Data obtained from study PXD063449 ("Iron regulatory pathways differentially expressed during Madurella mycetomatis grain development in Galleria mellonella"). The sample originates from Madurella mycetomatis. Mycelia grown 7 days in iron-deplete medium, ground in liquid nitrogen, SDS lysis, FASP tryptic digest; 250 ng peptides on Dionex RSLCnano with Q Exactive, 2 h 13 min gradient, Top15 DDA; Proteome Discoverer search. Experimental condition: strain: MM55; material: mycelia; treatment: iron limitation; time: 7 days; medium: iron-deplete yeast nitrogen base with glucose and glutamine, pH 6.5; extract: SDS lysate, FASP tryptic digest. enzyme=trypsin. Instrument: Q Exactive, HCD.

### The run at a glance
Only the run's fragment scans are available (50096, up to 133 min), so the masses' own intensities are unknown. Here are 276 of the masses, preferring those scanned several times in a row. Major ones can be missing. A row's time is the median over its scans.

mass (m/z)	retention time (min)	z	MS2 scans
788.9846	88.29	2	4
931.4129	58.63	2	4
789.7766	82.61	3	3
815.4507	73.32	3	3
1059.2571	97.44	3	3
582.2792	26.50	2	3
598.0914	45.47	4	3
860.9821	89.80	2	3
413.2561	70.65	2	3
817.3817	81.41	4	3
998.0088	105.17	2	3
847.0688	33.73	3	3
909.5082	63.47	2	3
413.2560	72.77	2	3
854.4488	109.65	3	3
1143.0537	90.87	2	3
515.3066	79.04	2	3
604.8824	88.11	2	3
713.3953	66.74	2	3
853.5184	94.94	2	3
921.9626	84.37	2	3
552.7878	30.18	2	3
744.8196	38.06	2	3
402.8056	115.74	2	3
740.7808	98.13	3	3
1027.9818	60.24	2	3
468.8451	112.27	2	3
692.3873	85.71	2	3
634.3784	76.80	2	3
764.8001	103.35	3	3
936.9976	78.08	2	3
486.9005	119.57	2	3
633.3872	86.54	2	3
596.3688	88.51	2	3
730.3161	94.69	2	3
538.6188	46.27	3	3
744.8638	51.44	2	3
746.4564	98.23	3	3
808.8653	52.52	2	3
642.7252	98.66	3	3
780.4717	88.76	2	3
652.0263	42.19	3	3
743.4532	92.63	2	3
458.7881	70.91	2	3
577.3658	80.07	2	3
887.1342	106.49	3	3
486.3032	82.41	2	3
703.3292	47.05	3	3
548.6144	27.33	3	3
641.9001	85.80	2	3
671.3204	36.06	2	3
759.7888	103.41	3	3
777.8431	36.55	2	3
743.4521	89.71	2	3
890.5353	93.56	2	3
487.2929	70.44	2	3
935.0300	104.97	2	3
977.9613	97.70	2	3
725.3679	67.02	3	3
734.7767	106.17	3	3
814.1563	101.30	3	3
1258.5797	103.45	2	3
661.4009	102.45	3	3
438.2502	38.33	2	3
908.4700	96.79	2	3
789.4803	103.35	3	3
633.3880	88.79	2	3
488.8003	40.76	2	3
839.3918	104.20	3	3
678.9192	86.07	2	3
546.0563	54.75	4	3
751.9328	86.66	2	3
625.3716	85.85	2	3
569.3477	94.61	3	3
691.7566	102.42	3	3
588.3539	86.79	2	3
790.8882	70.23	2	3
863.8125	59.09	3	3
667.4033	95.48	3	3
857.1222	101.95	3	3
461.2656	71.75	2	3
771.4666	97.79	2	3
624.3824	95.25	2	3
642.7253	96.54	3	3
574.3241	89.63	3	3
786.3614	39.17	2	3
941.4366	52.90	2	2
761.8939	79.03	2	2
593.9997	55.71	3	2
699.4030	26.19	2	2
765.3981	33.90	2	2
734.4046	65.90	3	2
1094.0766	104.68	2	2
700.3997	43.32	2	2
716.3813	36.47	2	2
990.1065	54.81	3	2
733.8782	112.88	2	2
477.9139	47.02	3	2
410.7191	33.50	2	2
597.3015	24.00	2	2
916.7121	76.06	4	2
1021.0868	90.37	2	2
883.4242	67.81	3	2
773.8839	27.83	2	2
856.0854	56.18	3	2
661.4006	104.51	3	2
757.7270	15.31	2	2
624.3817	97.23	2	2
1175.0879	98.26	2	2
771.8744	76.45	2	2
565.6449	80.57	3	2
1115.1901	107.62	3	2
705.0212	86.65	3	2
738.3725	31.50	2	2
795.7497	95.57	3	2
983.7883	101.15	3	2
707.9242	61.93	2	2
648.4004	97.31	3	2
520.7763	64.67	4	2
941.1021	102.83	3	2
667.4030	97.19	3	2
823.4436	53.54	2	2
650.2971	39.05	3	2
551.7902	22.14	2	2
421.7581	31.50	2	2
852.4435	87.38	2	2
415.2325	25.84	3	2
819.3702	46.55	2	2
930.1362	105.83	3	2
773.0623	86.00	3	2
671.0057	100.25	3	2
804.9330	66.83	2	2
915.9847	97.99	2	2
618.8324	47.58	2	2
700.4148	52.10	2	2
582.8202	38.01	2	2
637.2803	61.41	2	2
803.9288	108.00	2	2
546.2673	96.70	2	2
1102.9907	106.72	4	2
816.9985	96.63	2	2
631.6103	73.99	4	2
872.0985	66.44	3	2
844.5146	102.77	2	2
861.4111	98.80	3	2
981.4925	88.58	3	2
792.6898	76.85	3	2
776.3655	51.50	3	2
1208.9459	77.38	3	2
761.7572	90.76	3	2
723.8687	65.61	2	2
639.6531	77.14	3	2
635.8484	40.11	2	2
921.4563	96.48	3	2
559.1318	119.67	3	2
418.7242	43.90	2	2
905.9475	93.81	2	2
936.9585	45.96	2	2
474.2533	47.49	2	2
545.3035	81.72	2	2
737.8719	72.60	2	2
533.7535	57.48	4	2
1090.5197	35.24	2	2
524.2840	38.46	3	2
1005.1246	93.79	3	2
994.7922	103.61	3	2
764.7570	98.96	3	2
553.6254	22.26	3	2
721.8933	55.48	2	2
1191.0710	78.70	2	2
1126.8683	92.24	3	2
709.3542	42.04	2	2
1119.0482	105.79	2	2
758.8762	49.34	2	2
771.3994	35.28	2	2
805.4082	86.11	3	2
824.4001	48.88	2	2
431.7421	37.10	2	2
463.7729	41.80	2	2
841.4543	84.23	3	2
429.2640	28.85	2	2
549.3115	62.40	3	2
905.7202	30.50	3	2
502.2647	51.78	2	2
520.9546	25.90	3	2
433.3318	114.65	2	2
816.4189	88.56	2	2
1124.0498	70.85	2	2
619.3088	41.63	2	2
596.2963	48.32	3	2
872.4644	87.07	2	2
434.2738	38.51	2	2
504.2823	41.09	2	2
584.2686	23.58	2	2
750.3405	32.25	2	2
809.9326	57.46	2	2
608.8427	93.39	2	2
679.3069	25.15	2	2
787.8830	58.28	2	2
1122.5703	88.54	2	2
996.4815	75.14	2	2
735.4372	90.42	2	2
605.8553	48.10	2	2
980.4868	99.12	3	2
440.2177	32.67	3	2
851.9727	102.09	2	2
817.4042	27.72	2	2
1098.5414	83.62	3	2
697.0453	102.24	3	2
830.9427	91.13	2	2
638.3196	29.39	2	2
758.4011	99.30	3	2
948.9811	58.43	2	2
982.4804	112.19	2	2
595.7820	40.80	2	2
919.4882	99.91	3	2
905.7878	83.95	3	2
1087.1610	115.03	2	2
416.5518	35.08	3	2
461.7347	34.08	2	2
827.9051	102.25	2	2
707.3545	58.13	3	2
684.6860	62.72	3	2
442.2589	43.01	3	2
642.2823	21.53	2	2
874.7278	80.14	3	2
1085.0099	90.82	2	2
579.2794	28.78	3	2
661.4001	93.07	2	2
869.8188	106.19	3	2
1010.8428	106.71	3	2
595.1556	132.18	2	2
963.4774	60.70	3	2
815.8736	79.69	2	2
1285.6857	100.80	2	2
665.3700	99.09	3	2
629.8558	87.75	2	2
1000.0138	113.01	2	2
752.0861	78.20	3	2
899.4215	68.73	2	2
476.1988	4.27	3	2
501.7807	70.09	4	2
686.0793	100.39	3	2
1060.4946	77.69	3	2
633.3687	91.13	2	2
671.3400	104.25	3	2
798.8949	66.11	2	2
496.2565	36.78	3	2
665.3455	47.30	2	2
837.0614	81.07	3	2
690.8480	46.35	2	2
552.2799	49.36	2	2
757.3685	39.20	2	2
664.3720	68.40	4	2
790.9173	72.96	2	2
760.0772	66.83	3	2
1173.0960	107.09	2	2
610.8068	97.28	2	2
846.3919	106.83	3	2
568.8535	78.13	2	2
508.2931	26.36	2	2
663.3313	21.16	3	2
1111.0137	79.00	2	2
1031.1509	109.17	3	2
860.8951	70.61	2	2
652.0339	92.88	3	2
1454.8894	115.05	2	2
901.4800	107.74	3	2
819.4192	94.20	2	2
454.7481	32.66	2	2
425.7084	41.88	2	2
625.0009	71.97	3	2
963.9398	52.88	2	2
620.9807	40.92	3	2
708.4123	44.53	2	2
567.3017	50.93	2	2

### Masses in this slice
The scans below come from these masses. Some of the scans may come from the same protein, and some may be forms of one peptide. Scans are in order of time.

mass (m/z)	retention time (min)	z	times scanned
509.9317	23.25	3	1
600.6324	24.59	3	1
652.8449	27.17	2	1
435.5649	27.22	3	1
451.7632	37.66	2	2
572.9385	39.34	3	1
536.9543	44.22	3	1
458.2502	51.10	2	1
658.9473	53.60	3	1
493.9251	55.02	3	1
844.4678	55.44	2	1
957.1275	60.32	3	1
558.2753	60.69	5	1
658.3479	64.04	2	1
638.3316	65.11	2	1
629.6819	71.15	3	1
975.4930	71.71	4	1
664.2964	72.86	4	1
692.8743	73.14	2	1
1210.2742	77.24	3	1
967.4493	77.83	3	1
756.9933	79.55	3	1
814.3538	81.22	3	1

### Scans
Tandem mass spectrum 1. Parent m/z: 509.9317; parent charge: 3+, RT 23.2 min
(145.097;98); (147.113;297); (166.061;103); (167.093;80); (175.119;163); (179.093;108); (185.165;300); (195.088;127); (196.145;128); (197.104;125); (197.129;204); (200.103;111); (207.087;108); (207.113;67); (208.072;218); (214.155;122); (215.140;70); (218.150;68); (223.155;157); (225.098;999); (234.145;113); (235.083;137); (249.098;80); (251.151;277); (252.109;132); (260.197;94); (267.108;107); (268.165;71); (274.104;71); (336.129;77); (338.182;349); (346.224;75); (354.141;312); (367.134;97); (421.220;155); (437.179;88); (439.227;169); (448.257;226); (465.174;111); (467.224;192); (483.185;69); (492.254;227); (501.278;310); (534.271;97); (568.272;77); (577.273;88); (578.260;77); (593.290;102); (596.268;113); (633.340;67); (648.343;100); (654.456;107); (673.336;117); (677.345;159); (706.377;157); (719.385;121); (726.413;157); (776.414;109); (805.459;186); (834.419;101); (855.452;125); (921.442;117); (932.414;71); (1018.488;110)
Proposed peptide: SHITAYESEHLLK - very strong, 99%
Fragment annotation:
147.113: y1
260.197: y2
726.413: y6
855.452: y7
225.098: b2
338.182: b3
439.227: b4
673.336: b6
578.260: b10++
207.087: b2-H2O
421.220: b4-H2O
492.254: b5-H2O
197.104: a2
336.129: internal-SEH-H2O
354.141: internal-SEH
467.224: internal-SEHL
483.185: internal-ESEH

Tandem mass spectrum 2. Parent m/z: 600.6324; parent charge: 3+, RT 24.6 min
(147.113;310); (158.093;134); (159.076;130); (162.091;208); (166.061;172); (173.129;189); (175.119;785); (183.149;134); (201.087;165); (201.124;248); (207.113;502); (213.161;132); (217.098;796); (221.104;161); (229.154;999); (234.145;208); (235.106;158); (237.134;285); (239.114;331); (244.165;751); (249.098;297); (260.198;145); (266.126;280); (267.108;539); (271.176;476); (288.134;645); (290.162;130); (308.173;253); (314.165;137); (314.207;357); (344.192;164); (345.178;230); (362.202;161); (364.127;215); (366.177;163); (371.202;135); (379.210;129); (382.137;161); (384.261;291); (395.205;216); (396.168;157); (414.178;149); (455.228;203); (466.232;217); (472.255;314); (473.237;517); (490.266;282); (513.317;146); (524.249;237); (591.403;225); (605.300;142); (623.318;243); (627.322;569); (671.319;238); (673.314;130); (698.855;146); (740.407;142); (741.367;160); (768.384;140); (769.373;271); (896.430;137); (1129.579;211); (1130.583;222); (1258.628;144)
Proposed peptide: FSAVHEFQNLHQQSK - very strong, 99%
Fragment annotation:
147.113: y1
234.145: y2
362.202: y3
490.266: y4
627.322: y5
314.165: y5++
740.407: y6
1129.579: y9
1258.628: y10
235.106: b2
671.319: b6
344.192: y3-H2O
345.178: y3-NH3
472.255: y4-H2O
473.237: y4-NH3
217.098: b2-H2O
288.134: b3-H2O
207.113: a2
308.173: internal-AVH
366.177: internal-VHE
379.210: internal-LHQ
395.205: internal-SAVH
396.168: internal-HEF-H2O
414.178: internal-HEF
1130.583: y9 isotope

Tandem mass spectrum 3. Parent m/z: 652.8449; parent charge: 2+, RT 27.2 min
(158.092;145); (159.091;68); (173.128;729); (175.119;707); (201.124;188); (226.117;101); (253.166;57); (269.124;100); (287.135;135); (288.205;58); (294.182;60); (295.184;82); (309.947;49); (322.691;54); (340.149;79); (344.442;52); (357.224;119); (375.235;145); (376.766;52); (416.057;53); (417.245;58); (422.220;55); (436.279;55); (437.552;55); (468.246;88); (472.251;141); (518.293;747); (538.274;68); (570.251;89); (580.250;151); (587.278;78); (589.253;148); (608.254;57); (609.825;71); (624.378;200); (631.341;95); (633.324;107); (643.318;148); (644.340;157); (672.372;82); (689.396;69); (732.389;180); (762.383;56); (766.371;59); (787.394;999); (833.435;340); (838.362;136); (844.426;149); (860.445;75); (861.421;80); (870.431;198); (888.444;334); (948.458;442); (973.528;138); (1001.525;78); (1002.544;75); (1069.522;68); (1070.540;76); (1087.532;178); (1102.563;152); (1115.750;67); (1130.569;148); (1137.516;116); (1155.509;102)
Proposed peptide: SLRDTVDTIER - very strong, 99%
Fragment annotation:
175.119: y1
417.245: y3
518.293: y4
633.324: y5
732.389: y6
833.435: y7
948.458: y8
201.124: b2
357.224: b3
472.251: b4
672.372: b6
787.394: b7
888.444: b8
1001.525: b9
1130.569: b10
158.092: y1-NH3
287.135: y2-NH3
1087.532: y9-NH3
870.431: b8-H2O
173.128: a2
860.445: a8
973.528: a9

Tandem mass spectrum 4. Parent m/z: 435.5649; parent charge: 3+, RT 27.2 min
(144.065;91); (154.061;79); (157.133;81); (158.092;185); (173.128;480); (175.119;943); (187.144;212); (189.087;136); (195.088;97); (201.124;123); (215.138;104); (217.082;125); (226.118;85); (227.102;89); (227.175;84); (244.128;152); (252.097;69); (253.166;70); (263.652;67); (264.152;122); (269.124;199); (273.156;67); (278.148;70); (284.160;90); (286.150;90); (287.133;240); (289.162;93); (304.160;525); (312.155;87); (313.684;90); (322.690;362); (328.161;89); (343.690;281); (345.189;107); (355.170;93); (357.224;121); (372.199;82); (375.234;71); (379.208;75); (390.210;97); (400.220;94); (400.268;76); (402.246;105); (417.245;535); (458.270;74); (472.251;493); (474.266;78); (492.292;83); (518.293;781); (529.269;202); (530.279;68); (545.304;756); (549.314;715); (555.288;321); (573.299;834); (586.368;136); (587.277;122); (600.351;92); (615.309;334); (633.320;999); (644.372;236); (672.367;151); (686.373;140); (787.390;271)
The same neutral mass as scan 3, at another charge and at about the same time. The peaks in common include that scan's b3, b4, b6, b7, y1, y3, y4 and y5.
Proposed peptide: SLRDTVDTIER - very strong, 99%
Fragment annotation:
175.119: y1
304.160: y2
417.245: y3
518.293: y4
633.320: y5
201.124: b2
357.224: b3
472.251: b4
573.299: b5
672.367: b6
787.390: b7
158.092: y1-NH3
286.150: y2-H2O
287.133: y2-NH3
400.220: y3-NH3
615.309: y5-H2O
555.288: b5-H2O
278.148: b5-H2O++
173.128: a2
545.304: a5
644.372: a6
187.144: internal-TI-CO
189.087: internal-DT-CO
215.138: internal-TI
217.082: internal-DT

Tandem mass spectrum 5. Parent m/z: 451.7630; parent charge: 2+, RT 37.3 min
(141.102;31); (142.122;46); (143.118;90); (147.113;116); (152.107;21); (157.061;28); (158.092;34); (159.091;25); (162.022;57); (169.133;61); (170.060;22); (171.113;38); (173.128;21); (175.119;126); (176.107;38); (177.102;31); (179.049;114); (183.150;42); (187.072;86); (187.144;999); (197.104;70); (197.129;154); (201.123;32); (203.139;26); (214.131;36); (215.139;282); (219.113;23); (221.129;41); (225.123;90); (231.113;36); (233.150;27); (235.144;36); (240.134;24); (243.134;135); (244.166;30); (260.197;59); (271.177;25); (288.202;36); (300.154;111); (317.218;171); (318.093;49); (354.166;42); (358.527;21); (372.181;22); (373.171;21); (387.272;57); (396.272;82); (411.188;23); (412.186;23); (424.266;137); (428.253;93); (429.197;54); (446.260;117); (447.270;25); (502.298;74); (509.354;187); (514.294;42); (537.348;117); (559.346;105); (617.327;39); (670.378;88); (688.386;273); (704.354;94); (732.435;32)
Proposed peptide: TIELELGK - strong, 85%
Fragment annotation:
147.113: y1
317.218: y3
446.260: y4
559.346: y5
688.386: y6
215.139: b2
428.253: y4-H2O
670.378: y6-H2O
197.129: b2-H2O
187.144: a2
143.118: internal-LG-CO
171.113: internal-LG
225.123: internal-IE-H2O
243.134: internal-IE
300.154: internal-ELG

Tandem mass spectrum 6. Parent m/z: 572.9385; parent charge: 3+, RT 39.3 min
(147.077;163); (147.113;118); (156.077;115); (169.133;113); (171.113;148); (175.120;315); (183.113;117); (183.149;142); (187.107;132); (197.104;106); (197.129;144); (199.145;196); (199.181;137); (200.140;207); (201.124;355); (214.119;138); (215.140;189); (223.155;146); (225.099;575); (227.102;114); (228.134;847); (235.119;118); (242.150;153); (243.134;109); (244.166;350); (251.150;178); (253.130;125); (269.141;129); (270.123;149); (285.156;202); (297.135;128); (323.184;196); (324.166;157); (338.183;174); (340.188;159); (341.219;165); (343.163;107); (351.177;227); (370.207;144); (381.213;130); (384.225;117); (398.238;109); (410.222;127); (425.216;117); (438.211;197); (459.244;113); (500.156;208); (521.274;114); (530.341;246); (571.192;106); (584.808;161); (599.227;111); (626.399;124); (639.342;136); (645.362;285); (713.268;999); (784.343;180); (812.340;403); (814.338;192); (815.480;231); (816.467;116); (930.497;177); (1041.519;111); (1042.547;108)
Proposed peptide: AAAHSC(+57.02)DVFTTVSHIT - moderate, 80%
Fragment annotation:
370.207: y3
214.119: b3
351.177: b4
438.211: b5
713.268: b7
812.340: b8
215.140: y2-H2O
639.342: y6-H2O
323.184: a4
784.343: a8

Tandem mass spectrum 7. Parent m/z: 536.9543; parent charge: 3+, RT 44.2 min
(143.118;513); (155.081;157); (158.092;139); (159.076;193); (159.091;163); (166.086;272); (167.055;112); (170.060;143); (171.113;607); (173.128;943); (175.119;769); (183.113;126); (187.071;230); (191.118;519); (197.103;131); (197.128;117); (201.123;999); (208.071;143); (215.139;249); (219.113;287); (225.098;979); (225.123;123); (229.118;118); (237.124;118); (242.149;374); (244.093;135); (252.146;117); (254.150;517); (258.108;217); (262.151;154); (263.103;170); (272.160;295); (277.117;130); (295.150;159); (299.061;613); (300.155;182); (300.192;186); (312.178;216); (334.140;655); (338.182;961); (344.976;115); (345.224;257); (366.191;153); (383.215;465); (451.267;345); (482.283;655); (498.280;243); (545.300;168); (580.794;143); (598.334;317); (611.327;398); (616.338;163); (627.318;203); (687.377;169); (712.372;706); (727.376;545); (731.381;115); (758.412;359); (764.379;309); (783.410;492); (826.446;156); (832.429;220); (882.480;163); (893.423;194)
Proposed peptide: SHLLFEVATEVAHR - very strong, 99%
Fragment annotation:
175.119: y1
312.178: y2
383.215: y3
482.283: y4
611.327: y5
712.372: y6
783.410: y7
882.480: y8
225.098: b2
338.182: b3
451.267: b4
598.334: b5
727.376: b6
826.446: b7
158.092: y1-NH3
295.150: y2-NH3
366.191: y3-NH3
197.103: a2
254.150: internal-VAT-H2O
272.160: internal-VAT
300.155: internal-EVA

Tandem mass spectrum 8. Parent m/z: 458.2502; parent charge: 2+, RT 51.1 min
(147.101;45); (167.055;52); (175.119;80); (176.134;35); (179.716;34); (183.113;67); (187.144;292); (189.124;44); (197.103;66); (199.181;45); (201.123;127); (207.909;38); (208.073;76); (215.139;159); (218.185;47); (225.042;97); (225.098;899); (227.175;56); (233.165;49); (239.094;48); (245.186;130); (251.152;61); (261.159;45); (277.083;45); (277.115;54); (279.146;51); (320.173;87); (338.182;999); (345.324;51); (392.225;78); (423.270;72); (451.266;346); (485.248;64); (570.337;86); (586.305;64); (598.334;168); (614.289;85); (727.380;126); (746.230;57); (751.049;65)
Against scan 7, this peptide measures about 693.36 Da lighter. Shared peaks include scan 7's b2, b3, b4, b5 and b6. Shifted by that mass: that scan's y8 to 189.124 (y2 here).
Proposed peptide: SHLLFEVA - strong, 95%
Fragment annotation:
189.124: y2
225.098: b2
338.182: b3
451.266: b4
598.334: b5
727.380: b6
320.173: b3-H2O
197.103: a2
423.270: a4
570.337: a5
199.181: internal-LL-CO
227.175: internal-LL
233.165: internal-LF-CO
251.152: internal-HL
261.159: internal-LF

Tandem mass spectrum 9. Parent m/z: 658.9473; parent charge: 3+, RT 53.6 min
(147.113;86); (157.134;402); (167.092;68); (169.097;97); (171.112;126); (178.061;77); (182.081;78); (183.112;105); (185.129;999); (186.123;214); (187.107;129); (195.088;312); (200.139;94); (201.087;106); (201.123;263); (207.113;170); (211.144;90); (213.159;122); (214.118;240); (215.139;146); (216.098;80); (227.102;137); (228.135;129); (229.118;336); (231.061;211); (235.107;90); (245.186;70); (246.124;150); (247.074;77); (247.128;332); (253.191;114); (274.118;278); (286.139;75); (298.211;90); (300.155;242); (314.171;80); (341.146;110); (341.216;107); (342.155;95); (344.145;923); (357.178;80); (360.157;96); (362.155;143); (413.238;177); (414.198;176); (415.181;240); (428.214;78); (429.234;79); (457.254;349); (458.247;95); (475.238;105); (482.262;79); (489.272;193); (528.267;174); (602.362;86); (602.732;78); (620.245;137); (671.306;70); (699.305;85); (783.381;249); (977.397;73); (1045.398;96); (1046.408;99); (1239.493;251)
Proposed peptide: GHFYGHYDFDPENTLY - strong, 85%
Fragment annotation:
182.081: y1
195.088: b2
342.155: b3
699.305: b6
977.397: b8
1239.493: b10
620.245: b10++
341.146: b6-H2O++
167.092: a2
671.306: a6

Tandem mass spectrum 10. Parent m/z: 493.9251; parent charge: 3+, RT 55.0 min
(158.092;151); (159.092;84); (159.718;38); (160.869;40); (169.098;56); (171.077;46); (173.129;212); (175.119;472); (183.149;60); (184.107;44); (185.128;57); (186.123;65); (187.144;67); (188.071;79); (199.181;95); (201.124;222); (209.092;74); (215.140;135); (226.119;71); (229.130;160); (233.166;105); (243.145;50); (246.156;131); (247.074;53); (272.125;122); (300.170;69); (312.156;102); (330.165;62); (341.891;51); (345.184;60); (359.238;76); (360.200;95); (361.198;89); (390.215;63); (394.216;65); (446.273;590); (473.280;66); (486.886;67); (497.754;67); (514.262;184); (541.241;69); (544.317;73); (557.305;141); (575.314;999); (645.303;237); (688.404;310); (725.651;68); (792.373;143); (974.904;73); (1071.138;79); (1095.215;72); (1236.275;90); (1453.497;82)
Proposed peptide: NKGVDMFIESLAR - very strong, 99%
Fragment annotation:
175.119: y1
246.156: y2
359.238: y3
446.273: y4
575.314: y5
688.404: y6
243.145: b2
300.170: b3
514.262: b5
645.303: b6
792.373: b7
158.092: y1-NH3
229.130: y2-NH3
557.305: y5-H2O
226.119: b2-NH3
173.129: internal-SL-CO
185.128: internal-LA
186.123: internal-KG
201.124: internal-SL
247.074: internal-DM
272.125: internal-GVD
312.156: internal-IES-H2O
330.165: internal-IES

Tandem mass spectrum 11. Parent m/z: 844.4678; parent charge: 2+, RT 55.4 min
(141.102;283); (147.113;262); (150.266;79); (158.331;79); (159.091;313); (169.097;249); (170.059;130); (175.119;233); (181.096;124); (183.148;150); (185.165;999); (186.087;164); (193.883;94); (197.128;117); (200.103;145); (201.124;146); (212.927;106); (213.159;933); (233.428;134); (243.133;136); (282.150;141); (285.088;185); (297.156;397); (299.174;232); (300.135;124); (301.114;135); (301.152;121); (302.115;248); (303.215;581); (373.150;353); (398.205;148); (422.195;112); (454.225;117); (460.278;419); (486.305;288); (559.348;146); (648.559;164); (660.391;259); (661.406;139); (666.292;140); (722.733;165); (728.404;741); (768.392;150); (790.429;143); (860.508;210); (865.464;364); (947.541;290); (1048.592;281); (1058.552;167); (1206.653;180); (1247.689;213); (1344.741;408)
Proposed peptide: VIMPAQTSSLTVEALK - very strong, 99%
Fragment annotation:
147.113: y1
460.278: y4
559.348: y5
660.391: y6
860.508: y8
947.541: y9
1048.592: y10
1247.689: y12
1344.741: y13
213.159: b2
185.165: a2
297.156: internal-PAQ
301.152: internal-AQT
398.205: internal-PAQT

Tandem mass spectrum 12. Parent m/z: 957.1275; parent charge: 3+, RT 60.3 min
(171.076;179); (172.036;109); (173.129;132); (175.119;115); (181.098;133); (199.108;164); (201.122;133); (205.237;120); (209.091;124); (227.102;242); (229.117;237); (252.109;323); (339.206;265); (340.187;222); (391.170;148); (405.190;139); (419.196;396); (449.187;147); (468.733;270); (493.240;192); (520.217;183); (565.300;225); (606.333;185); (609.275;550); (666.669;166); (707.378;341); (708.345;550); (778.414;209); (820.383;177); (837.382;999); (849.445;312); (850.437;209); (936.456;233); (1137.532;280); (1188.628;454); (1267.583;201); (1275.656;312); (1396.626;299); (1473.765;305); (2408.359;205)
Proposed peptide: NHQSAAVEVEAMEPTSPELAATIQSMK - very strong, 99%
Fragment annotation:
493.240: y4
606.333: y5
707.378: y6
778.414: y7
849.445: y8
1188.628: y11
1275.656: y12
1473.765: y14
252.109: b2
609.275: b6
708.345: b7
837.382: b8
419.196: b8++
936.456: b9
468.733: b9++
1267.583: b12
1396.626: b13
449.187: b4-H2O
520.217: b5-H2O
181.098: internal-PT-H2O
199.108: internal-PT
201.122: internal-VE-CO
209.091: internal-EP-H2O
227.102: internal-EP
229.117: internal-VE
340.187: internal-PEL

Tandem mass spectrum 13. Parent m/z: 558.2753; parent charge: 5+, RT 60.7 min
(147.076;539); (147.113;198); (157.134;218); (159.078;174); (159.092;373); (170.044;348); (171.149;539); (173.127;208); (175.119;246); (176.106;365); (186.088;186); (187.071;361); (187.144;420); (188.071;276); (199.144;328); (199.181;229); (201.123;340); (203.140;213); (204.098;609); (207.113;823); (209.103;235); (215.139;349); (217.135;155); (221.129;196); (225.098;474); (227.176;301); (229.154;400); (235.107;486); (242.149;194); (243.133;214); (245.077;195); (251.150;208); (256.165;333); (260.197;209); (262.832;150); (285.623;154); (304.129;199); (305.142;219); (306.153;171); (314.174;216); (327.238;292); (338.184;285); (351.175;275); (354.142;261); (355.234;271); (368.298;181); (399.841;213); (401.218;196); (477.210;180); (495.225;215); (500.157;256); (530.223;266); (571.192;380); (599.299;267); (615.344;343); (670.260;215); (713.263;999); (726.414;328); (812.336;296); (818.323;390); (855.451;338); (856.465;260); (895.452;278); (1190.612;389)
Relative to scan 1, this peptide measures about 1259.57 Da heavier. Shared peaks include scan 1's y1, y2, y6 and y7.
Proposed peptide: AAAHSC(+57.02)DVFTTVSHITAYESEHLLK - strong, 90%
Fragment annotation:
147.113: y1
260.197: y2
187.144: y3++
726.414: y6
855.451: y7
1190.612: y10
351.175: b4
713.263: b7
812.336: b8

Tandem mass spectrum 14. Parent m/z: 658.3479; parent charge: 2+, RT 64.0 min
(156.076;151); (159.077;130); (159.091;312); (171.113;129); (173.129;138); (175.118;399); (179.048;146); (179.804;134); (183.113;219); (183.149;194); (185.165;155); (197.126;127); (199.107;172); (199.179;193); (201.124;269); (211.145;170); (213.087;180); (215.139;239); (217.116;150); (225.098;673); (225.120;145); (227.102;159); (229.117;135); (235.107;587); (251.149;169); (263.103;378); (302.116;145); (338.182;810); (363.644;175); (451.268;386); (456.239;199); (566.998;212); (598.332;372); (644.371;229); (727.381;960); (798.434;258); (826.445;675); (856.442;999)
Compared with scan 7, the neutral mass is about 293.16 Da lighter. Recurring here: scan 7's b2, b3, b4, b5, b6 and b7.
Proposed peptide: SHLLFEVATEVA - very strong, 99%
Fragment annotation:
225.098: b2
338.182: b3
451.268: b4
598.332: b5
727.381: b6
826.445: b7
171.113: y2-H2O

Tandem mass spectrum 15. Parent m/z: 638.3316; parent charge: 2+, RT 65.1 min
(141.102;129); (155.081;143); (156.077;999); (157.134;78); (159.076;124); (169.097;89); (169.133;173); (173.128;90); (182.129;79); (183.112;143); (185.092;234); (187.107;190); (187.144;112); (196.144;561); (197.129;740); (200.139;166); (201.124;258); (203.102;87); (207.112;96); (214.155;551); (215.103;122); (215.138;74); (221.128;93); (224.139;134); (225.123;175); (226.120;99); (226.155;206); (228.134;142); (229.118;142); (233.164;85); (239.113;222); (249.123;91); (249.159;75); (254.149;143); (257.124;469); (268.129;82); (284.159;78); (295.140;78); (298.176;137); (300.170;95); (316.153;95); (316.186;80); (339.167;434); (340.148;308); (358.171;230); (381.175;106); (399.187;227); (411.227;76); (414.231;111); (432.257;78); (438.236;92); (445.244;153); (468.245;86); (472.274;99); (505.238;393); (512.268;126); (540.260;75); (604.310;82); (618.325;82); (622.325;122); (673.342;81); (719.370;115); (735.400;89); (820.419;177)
Proposed peptide: QIDVTTIFTTH - very strong, 99%
Fragment annotation:
156.077: y1
257.124: y2
358.171: y3
505.238: y4
618.325: y5
719.370: y6
820.419: y7
239.113: y2-H2O
224.139: b2-H2O
225.123: b2-NH3
339.167: b3-H2O
340.148: b3-NH3
438.236: b4-H2O
540.260: b5-NH3
214.155: a2
298.176: internal-TTI-H2O
316.153: internal-DVT
316.186: internal-TTI

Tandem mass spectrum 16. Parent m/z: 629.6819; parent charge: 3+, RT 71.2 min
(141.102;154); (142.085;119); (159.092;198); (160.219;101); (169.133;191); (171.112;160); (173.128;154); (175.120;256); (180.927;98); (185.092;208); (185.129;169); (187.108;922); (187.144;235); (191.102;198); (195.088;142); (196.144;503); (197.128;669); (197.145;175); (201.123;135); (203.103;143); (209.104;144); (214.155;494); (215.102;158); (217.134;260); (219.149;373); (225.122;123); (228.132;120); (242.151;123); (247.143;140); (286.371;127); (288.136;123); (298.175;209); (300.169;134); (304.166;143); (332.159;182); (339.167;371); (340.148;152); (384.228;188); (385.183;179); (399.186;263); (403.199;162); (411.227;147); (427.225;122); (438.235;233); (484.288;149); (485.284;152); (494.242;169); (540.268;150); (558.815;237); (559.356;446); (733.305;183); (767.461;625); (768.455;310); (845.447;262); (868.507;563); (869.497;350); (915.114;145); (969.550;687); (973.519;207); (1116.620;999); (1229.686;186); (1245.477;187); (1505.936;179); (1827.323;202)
Compared with scan 15, the neutral mass is about 611.38 Da heavier. Moved by the same mass: scan 15's y1 to 767.461 (y7 here), y2 to 868.507 (y8 here), y3 to 969.550 (y9 here), y4 to 1116.620 (y10 here), y5 to 1229.686 (y11 here).
Proposed peptide: QIDVTTIFTTHATLLGR - very strong, 99%
Fragment annotation:
175.120: y1
559.356: y5
767.461: y7
384.228: y7++
868.507: y8
969.550: y9
485.284: y9++
1116.620: y10
558.815: y10++
1229.686: y11
242.151: b2
225.122: b2-NH3
339.167: b3-H2O
340.148: b3-NH3
438.235: b4-H2O
540.268: b5-NH3
214.155: a2

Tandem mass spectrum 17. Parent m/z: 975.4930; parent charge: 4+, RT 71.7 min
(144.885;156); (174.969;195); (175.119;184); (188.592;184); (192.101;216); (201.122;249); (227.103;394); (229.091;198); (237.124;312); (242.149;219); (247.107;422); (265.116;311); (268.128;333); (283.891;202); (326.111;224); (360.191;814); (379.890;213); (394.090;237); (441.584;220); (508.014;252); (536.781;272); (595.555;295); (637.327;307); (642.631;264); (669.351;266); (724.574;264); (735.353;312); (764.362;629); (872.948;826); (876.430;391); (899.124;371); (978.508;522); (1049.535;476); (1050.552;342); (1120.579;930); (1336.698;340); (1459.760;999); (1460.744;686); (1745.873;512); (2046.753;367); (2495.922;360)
Proposed peptide: YTLIGPLNHQSAAVEVEAMEPTSPELAATIQSMKDR as its M+1 isotope - weak, 60%
Fragment annotation:
175.119: y1
764.362: y6
978.508: y8
1049.535: y9
1120.579: y10
1459.760: y13
872.948: y16++
265.116: b2
1460.744: b28++
247.107: b2-H2O
360.191: b3-H2O
237.124: a2
227.103: internal-EP
242.149: internal-IQ

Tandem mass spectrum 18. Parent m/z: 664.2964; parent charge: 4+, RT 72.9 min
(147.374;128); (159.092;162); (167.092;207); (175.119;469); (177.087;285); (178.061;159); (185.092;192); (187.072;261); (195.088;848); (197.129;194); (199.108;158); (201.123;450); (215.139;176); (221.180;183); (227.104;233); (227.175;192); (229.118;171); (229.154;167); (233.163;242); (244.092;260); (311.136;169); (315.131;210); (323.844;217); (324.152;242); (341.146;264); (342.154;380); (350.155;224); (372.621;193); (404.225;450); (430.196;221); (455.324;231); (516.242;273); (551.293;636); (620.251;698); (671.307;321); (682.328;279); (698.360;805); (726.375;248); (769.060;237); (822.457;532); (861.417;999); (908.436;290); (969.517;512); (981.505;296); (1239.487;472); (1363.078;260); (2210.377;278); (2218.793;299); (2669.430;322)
Compared with scan 9, this peptide measures about 679.34 Da heavier. Shared peaks include that scan's b2, b3, b10 and b10++. Moved by the same mass: that scan's y1 to 861.417 (y7 here).
Proposed peptide: GHFYGHYDFDPENTLYFFTAGR - strong, 90%
Fragment annotation:
175.119: y1
404.225: y4
551.293: y5
698.360: y6
861.417: y7
195.088: b2
342.154: b3
350.155: b6++
1239.487: b10
620.251: b10++
341.146: b6-H2O++
167.092: a2
197.129: internal-TL-H2O
199.108: internal-PE-CO
215.139: internal-TL
227.104: internal-PE
244.092: internal-EN

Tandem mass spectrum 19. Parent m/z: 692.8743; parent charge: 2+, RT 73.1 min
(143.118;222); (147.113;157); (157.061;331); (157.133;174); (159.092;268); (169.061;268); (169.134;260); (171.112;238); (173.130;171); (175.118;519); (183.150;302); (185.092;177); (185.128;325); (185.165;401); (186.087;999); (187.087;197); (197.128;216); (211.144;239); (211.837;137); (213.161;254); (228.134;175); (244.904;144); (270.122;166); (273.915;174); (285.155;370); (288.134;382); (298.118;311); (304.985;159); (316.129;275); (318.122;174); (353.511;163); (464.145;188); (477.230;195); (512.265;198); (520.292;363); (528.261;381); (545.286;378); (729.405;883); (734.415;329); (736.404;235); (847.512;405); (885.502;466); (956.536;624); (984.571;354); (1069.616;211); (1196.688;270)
Proposed peptide: EWLAGVALPLC(+57.02)R - very strong, 99%
Fragment annotation:
175.118: y1
545.286: y4
729.405: y6
885.502: y8
956.536: y9
1069.616: y10
316.129: b2
318.122: y2-NH3
528.261: y4-NH3
298.118: b2-H2O
288.134: a2
228.134: internal-AGV
159.092: immonium W

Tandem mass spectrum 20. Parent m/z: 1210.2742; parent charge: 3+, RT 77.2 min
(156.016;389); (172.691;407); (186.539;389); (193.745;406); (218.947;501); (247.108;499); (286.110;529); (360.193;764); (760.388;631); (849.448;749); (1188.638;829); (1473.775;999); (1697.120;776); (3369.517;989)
Proposed peptide: YTLIGPLNHQSAAVEVEAMEPTSPELAATIQSMK as its M+2 isotope - weak, 55%
Fragment annotation:
849.448: y8
1188.638: y11
1473.775: y14
760.388: y7-H2O
247.108: b2-H2O
360.193: b3-H2O

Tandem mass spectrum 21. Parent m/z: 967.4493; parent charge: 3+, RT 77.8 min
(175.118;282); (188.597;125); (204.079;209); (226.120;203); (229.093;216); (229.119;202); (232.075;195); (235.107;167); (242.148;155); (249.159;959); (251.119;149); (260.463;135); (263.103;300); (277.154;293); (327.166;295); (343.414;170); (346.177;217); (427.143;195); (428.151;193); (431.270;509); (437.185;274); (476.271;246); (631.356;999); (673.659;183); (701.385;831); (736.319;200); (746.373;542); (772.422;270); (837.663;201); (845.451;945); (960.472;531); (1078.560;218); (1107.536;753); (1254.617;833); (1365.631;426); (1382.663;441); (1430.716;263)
Proposed peptide: YLC(+57.02)AGSVDFYNNLQFFDVDAEAGKR as its M+1 isotope - strong, 85%
Fragment annotation:
175.118: y1
431.270: y4
631.356: y6
746.373: y7
845.451: y8
960.472: y9
1107.536: y10
1254.617: y11
1382.663: y12
277.154: b2
437.185: b3
1365.631: y12-NH3
249.159: a2
204.079: internal-C(+57.02)A-CO
229.093: internal-NN
232.075: internal-C(+57.02)A
235.107: internal-DF-CO
242.148: internal-LQ
263.103: internal-DF

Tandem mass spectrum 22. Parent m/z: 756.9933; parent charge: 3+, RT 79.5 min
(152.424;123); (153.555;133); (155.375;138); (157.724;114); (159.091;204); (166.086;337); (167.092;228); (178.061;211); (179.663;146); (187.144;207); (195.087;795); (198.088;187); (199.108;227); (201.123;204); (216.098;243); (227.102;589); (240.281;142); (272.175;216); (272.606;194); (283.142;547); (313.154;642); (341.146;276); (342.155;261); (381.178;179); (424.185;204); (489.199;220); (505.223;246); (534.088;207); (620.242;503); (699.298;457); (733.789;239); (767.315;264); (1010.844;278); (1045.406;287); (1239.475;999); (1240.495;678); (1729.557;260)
Relative to scan 9, the neutral mass is about 294.14 Da heavier. Shared peaks include scan 9's b2, b3, b6, b10 and b10++.
Proposed peptide: GHFYGHYDFDPENTLYFF - strong, 90%
Fragment annotation:
166.086: y1
313.154: y2
195.087: b2
342.155: b3
505.223: b4
699.298: b6
489.199: b8++
1239.475: b10
620.242: b10++
341.146: b6-H2O++
167.092: a2
198.088: internal-NT-H2O
199.108: internal-PE-CO
216.098: internal-NT
227.102: internal-PE

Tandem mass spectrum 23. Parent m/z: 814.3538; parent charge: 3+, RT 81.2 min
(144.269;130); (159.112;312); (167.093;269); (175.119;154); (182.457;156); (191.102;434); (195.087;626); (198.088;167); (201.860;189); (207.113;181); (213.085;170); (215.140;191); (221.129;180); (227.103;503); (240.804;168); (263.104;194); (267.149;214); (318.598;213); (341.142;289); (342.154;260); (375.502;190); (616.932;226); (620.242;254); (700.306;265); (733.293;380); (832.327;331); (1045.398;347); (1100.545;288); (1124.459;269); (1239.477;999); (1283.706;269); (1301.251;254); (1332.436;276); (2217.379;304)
Against scan 22, the neutral mass is about 172.08 Da heavier. Shared peaks include scan 22's b2, b3, b10 and b10++.
Proposed peptide: GHFYGHYDFDPENTLYFFTA - strong, 90%
Fragment annotation:
191.102: y2
195.087: b2
342.154: b3
1124.459: b9
1239.477: b10
620.242: b10++
733.293: b12++
832.327: b14-NH3++
167.093: a2
213.085: internal-DP
215.140: internal-TL
227.103: internal-PE
263.104: internal-DF

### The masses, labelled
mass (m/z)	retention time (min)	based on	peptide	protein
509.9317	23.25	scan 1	SHITAYESEHLLK	Glycogen [starch] synthase (A0A175WCW0)
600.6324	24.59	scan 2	FSAVHEFQNLHQQSK	Glycogen [starch] synthase (A0A175WCW0)
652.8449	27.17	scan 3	SLRDTVDTIER	Glycogen [starch] synthase (A0A175WCW0)
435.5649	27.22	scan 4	SLRDTVDTIER	Glycogen [starch] synthase (A0A175WCW0)
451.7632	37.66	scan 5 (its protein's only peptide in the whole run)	TIELELGK	Mitochondrial ATP-dependent helicase irc3 (A0A175W992) (rests on one peptide)
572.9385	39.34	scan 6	AAAHSC(+57.02)DVFTTVSHIT (uncertain)	Glycogen [starch] synthase (A0A175WCW0), if the peptide is right
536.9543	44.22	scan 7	SHLLFEVATEVAHR	Glycogen [starch] synthase (A0A175WCW0)
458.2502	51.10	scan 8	SHLLFEVA	Glycogen [starch] synthase (A0A175WCW0)
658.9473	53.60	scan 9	GHFYGHYDFDPENTLY	Glycogen [starch] synthase (A0A175WCW0)
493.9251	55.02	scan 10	NKGVDMFIESLAR	Glycogen [starch] synthase (A0A175WCW0)
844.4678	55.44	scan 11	VIMPAQTSSLTVEALK	Glycogen [starch] synthase (A0A175WCW0)
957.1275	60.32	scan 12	NHQSAAVEVEAMEPTSPELAATIQSMK	Glycogen [starch] synthase (A0A175WCW0)
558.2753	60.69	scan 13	AAAHSC(+57.02)DVFTTVSHITAYESEHLLK	Glycogen [starch] synthase (A0A175WCW0)
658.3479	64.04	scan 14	SHLLFEVATEVA	Glycogen [starch] synthase (A0A175WCW0)
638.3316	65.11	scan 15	QIDVTTIFTTH	Glycogen [starch] synthase (A0A175WCW0)
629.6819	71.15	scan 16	QIDVTTIFTTHATLLGR	Glycogen [starch] synthase (A0A175WCW0)
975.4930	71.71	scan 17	YTLIGPLNHQSAAVEVEAMEPTSPELAATIQSMKDR as its M+1 isotope (uncertain)	Glycogen [starch] synthase (A0A175WCW0), if the peptide is right
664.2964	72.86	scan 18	GHFYGHYDFDPENTLYFFTAGR	Glycogen [starch] synthase (A0A175WCW0)
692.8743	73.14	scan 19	EWLAGVALPLC(+57.02)R	Glycogen [starch] synthase (A0A175WCW0)
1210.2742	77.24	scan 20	YTLIGPLNHQSAAVEVEAMEPTSPELAATIQSMK as its M+2 isotope (uncertain)	Glycogen [starch] synthase (A0A175WCW0), if the peptide is right
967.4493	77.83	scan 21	YLC(+57.02)AGSVDFYNNLQFFDVDAEAGKR as its M+1 isotope	Glycogen [starch] synthase (A0A175WCW0)
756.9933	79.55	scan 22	GHFYGHYDFDPENTLYFF	Glycogen [starch] synthase (A0A175WCW0)
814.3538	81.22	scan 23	GHFYGHYDFDPENTLYFFTA	Glycogen [starch] synthase (A0A175WCW0)

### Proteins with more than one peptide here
- Scans 1, 2, 3, 4, 7, 8, 9, 10, 11, 12, 13, 14, 15, 16, 18, 19, 21, 22 and 23: 18 peptides of Glycogen [starch] synthase (MMYC01_201455, A0A175WCW0). These scans cover residues 15-28, 58-84, 169-180, 183-224, 235-259, 275-289, 298-319, 324-336, 354-369 and 376-386 of its 705 residues. Scans 6, 17 and 20 may belong here too.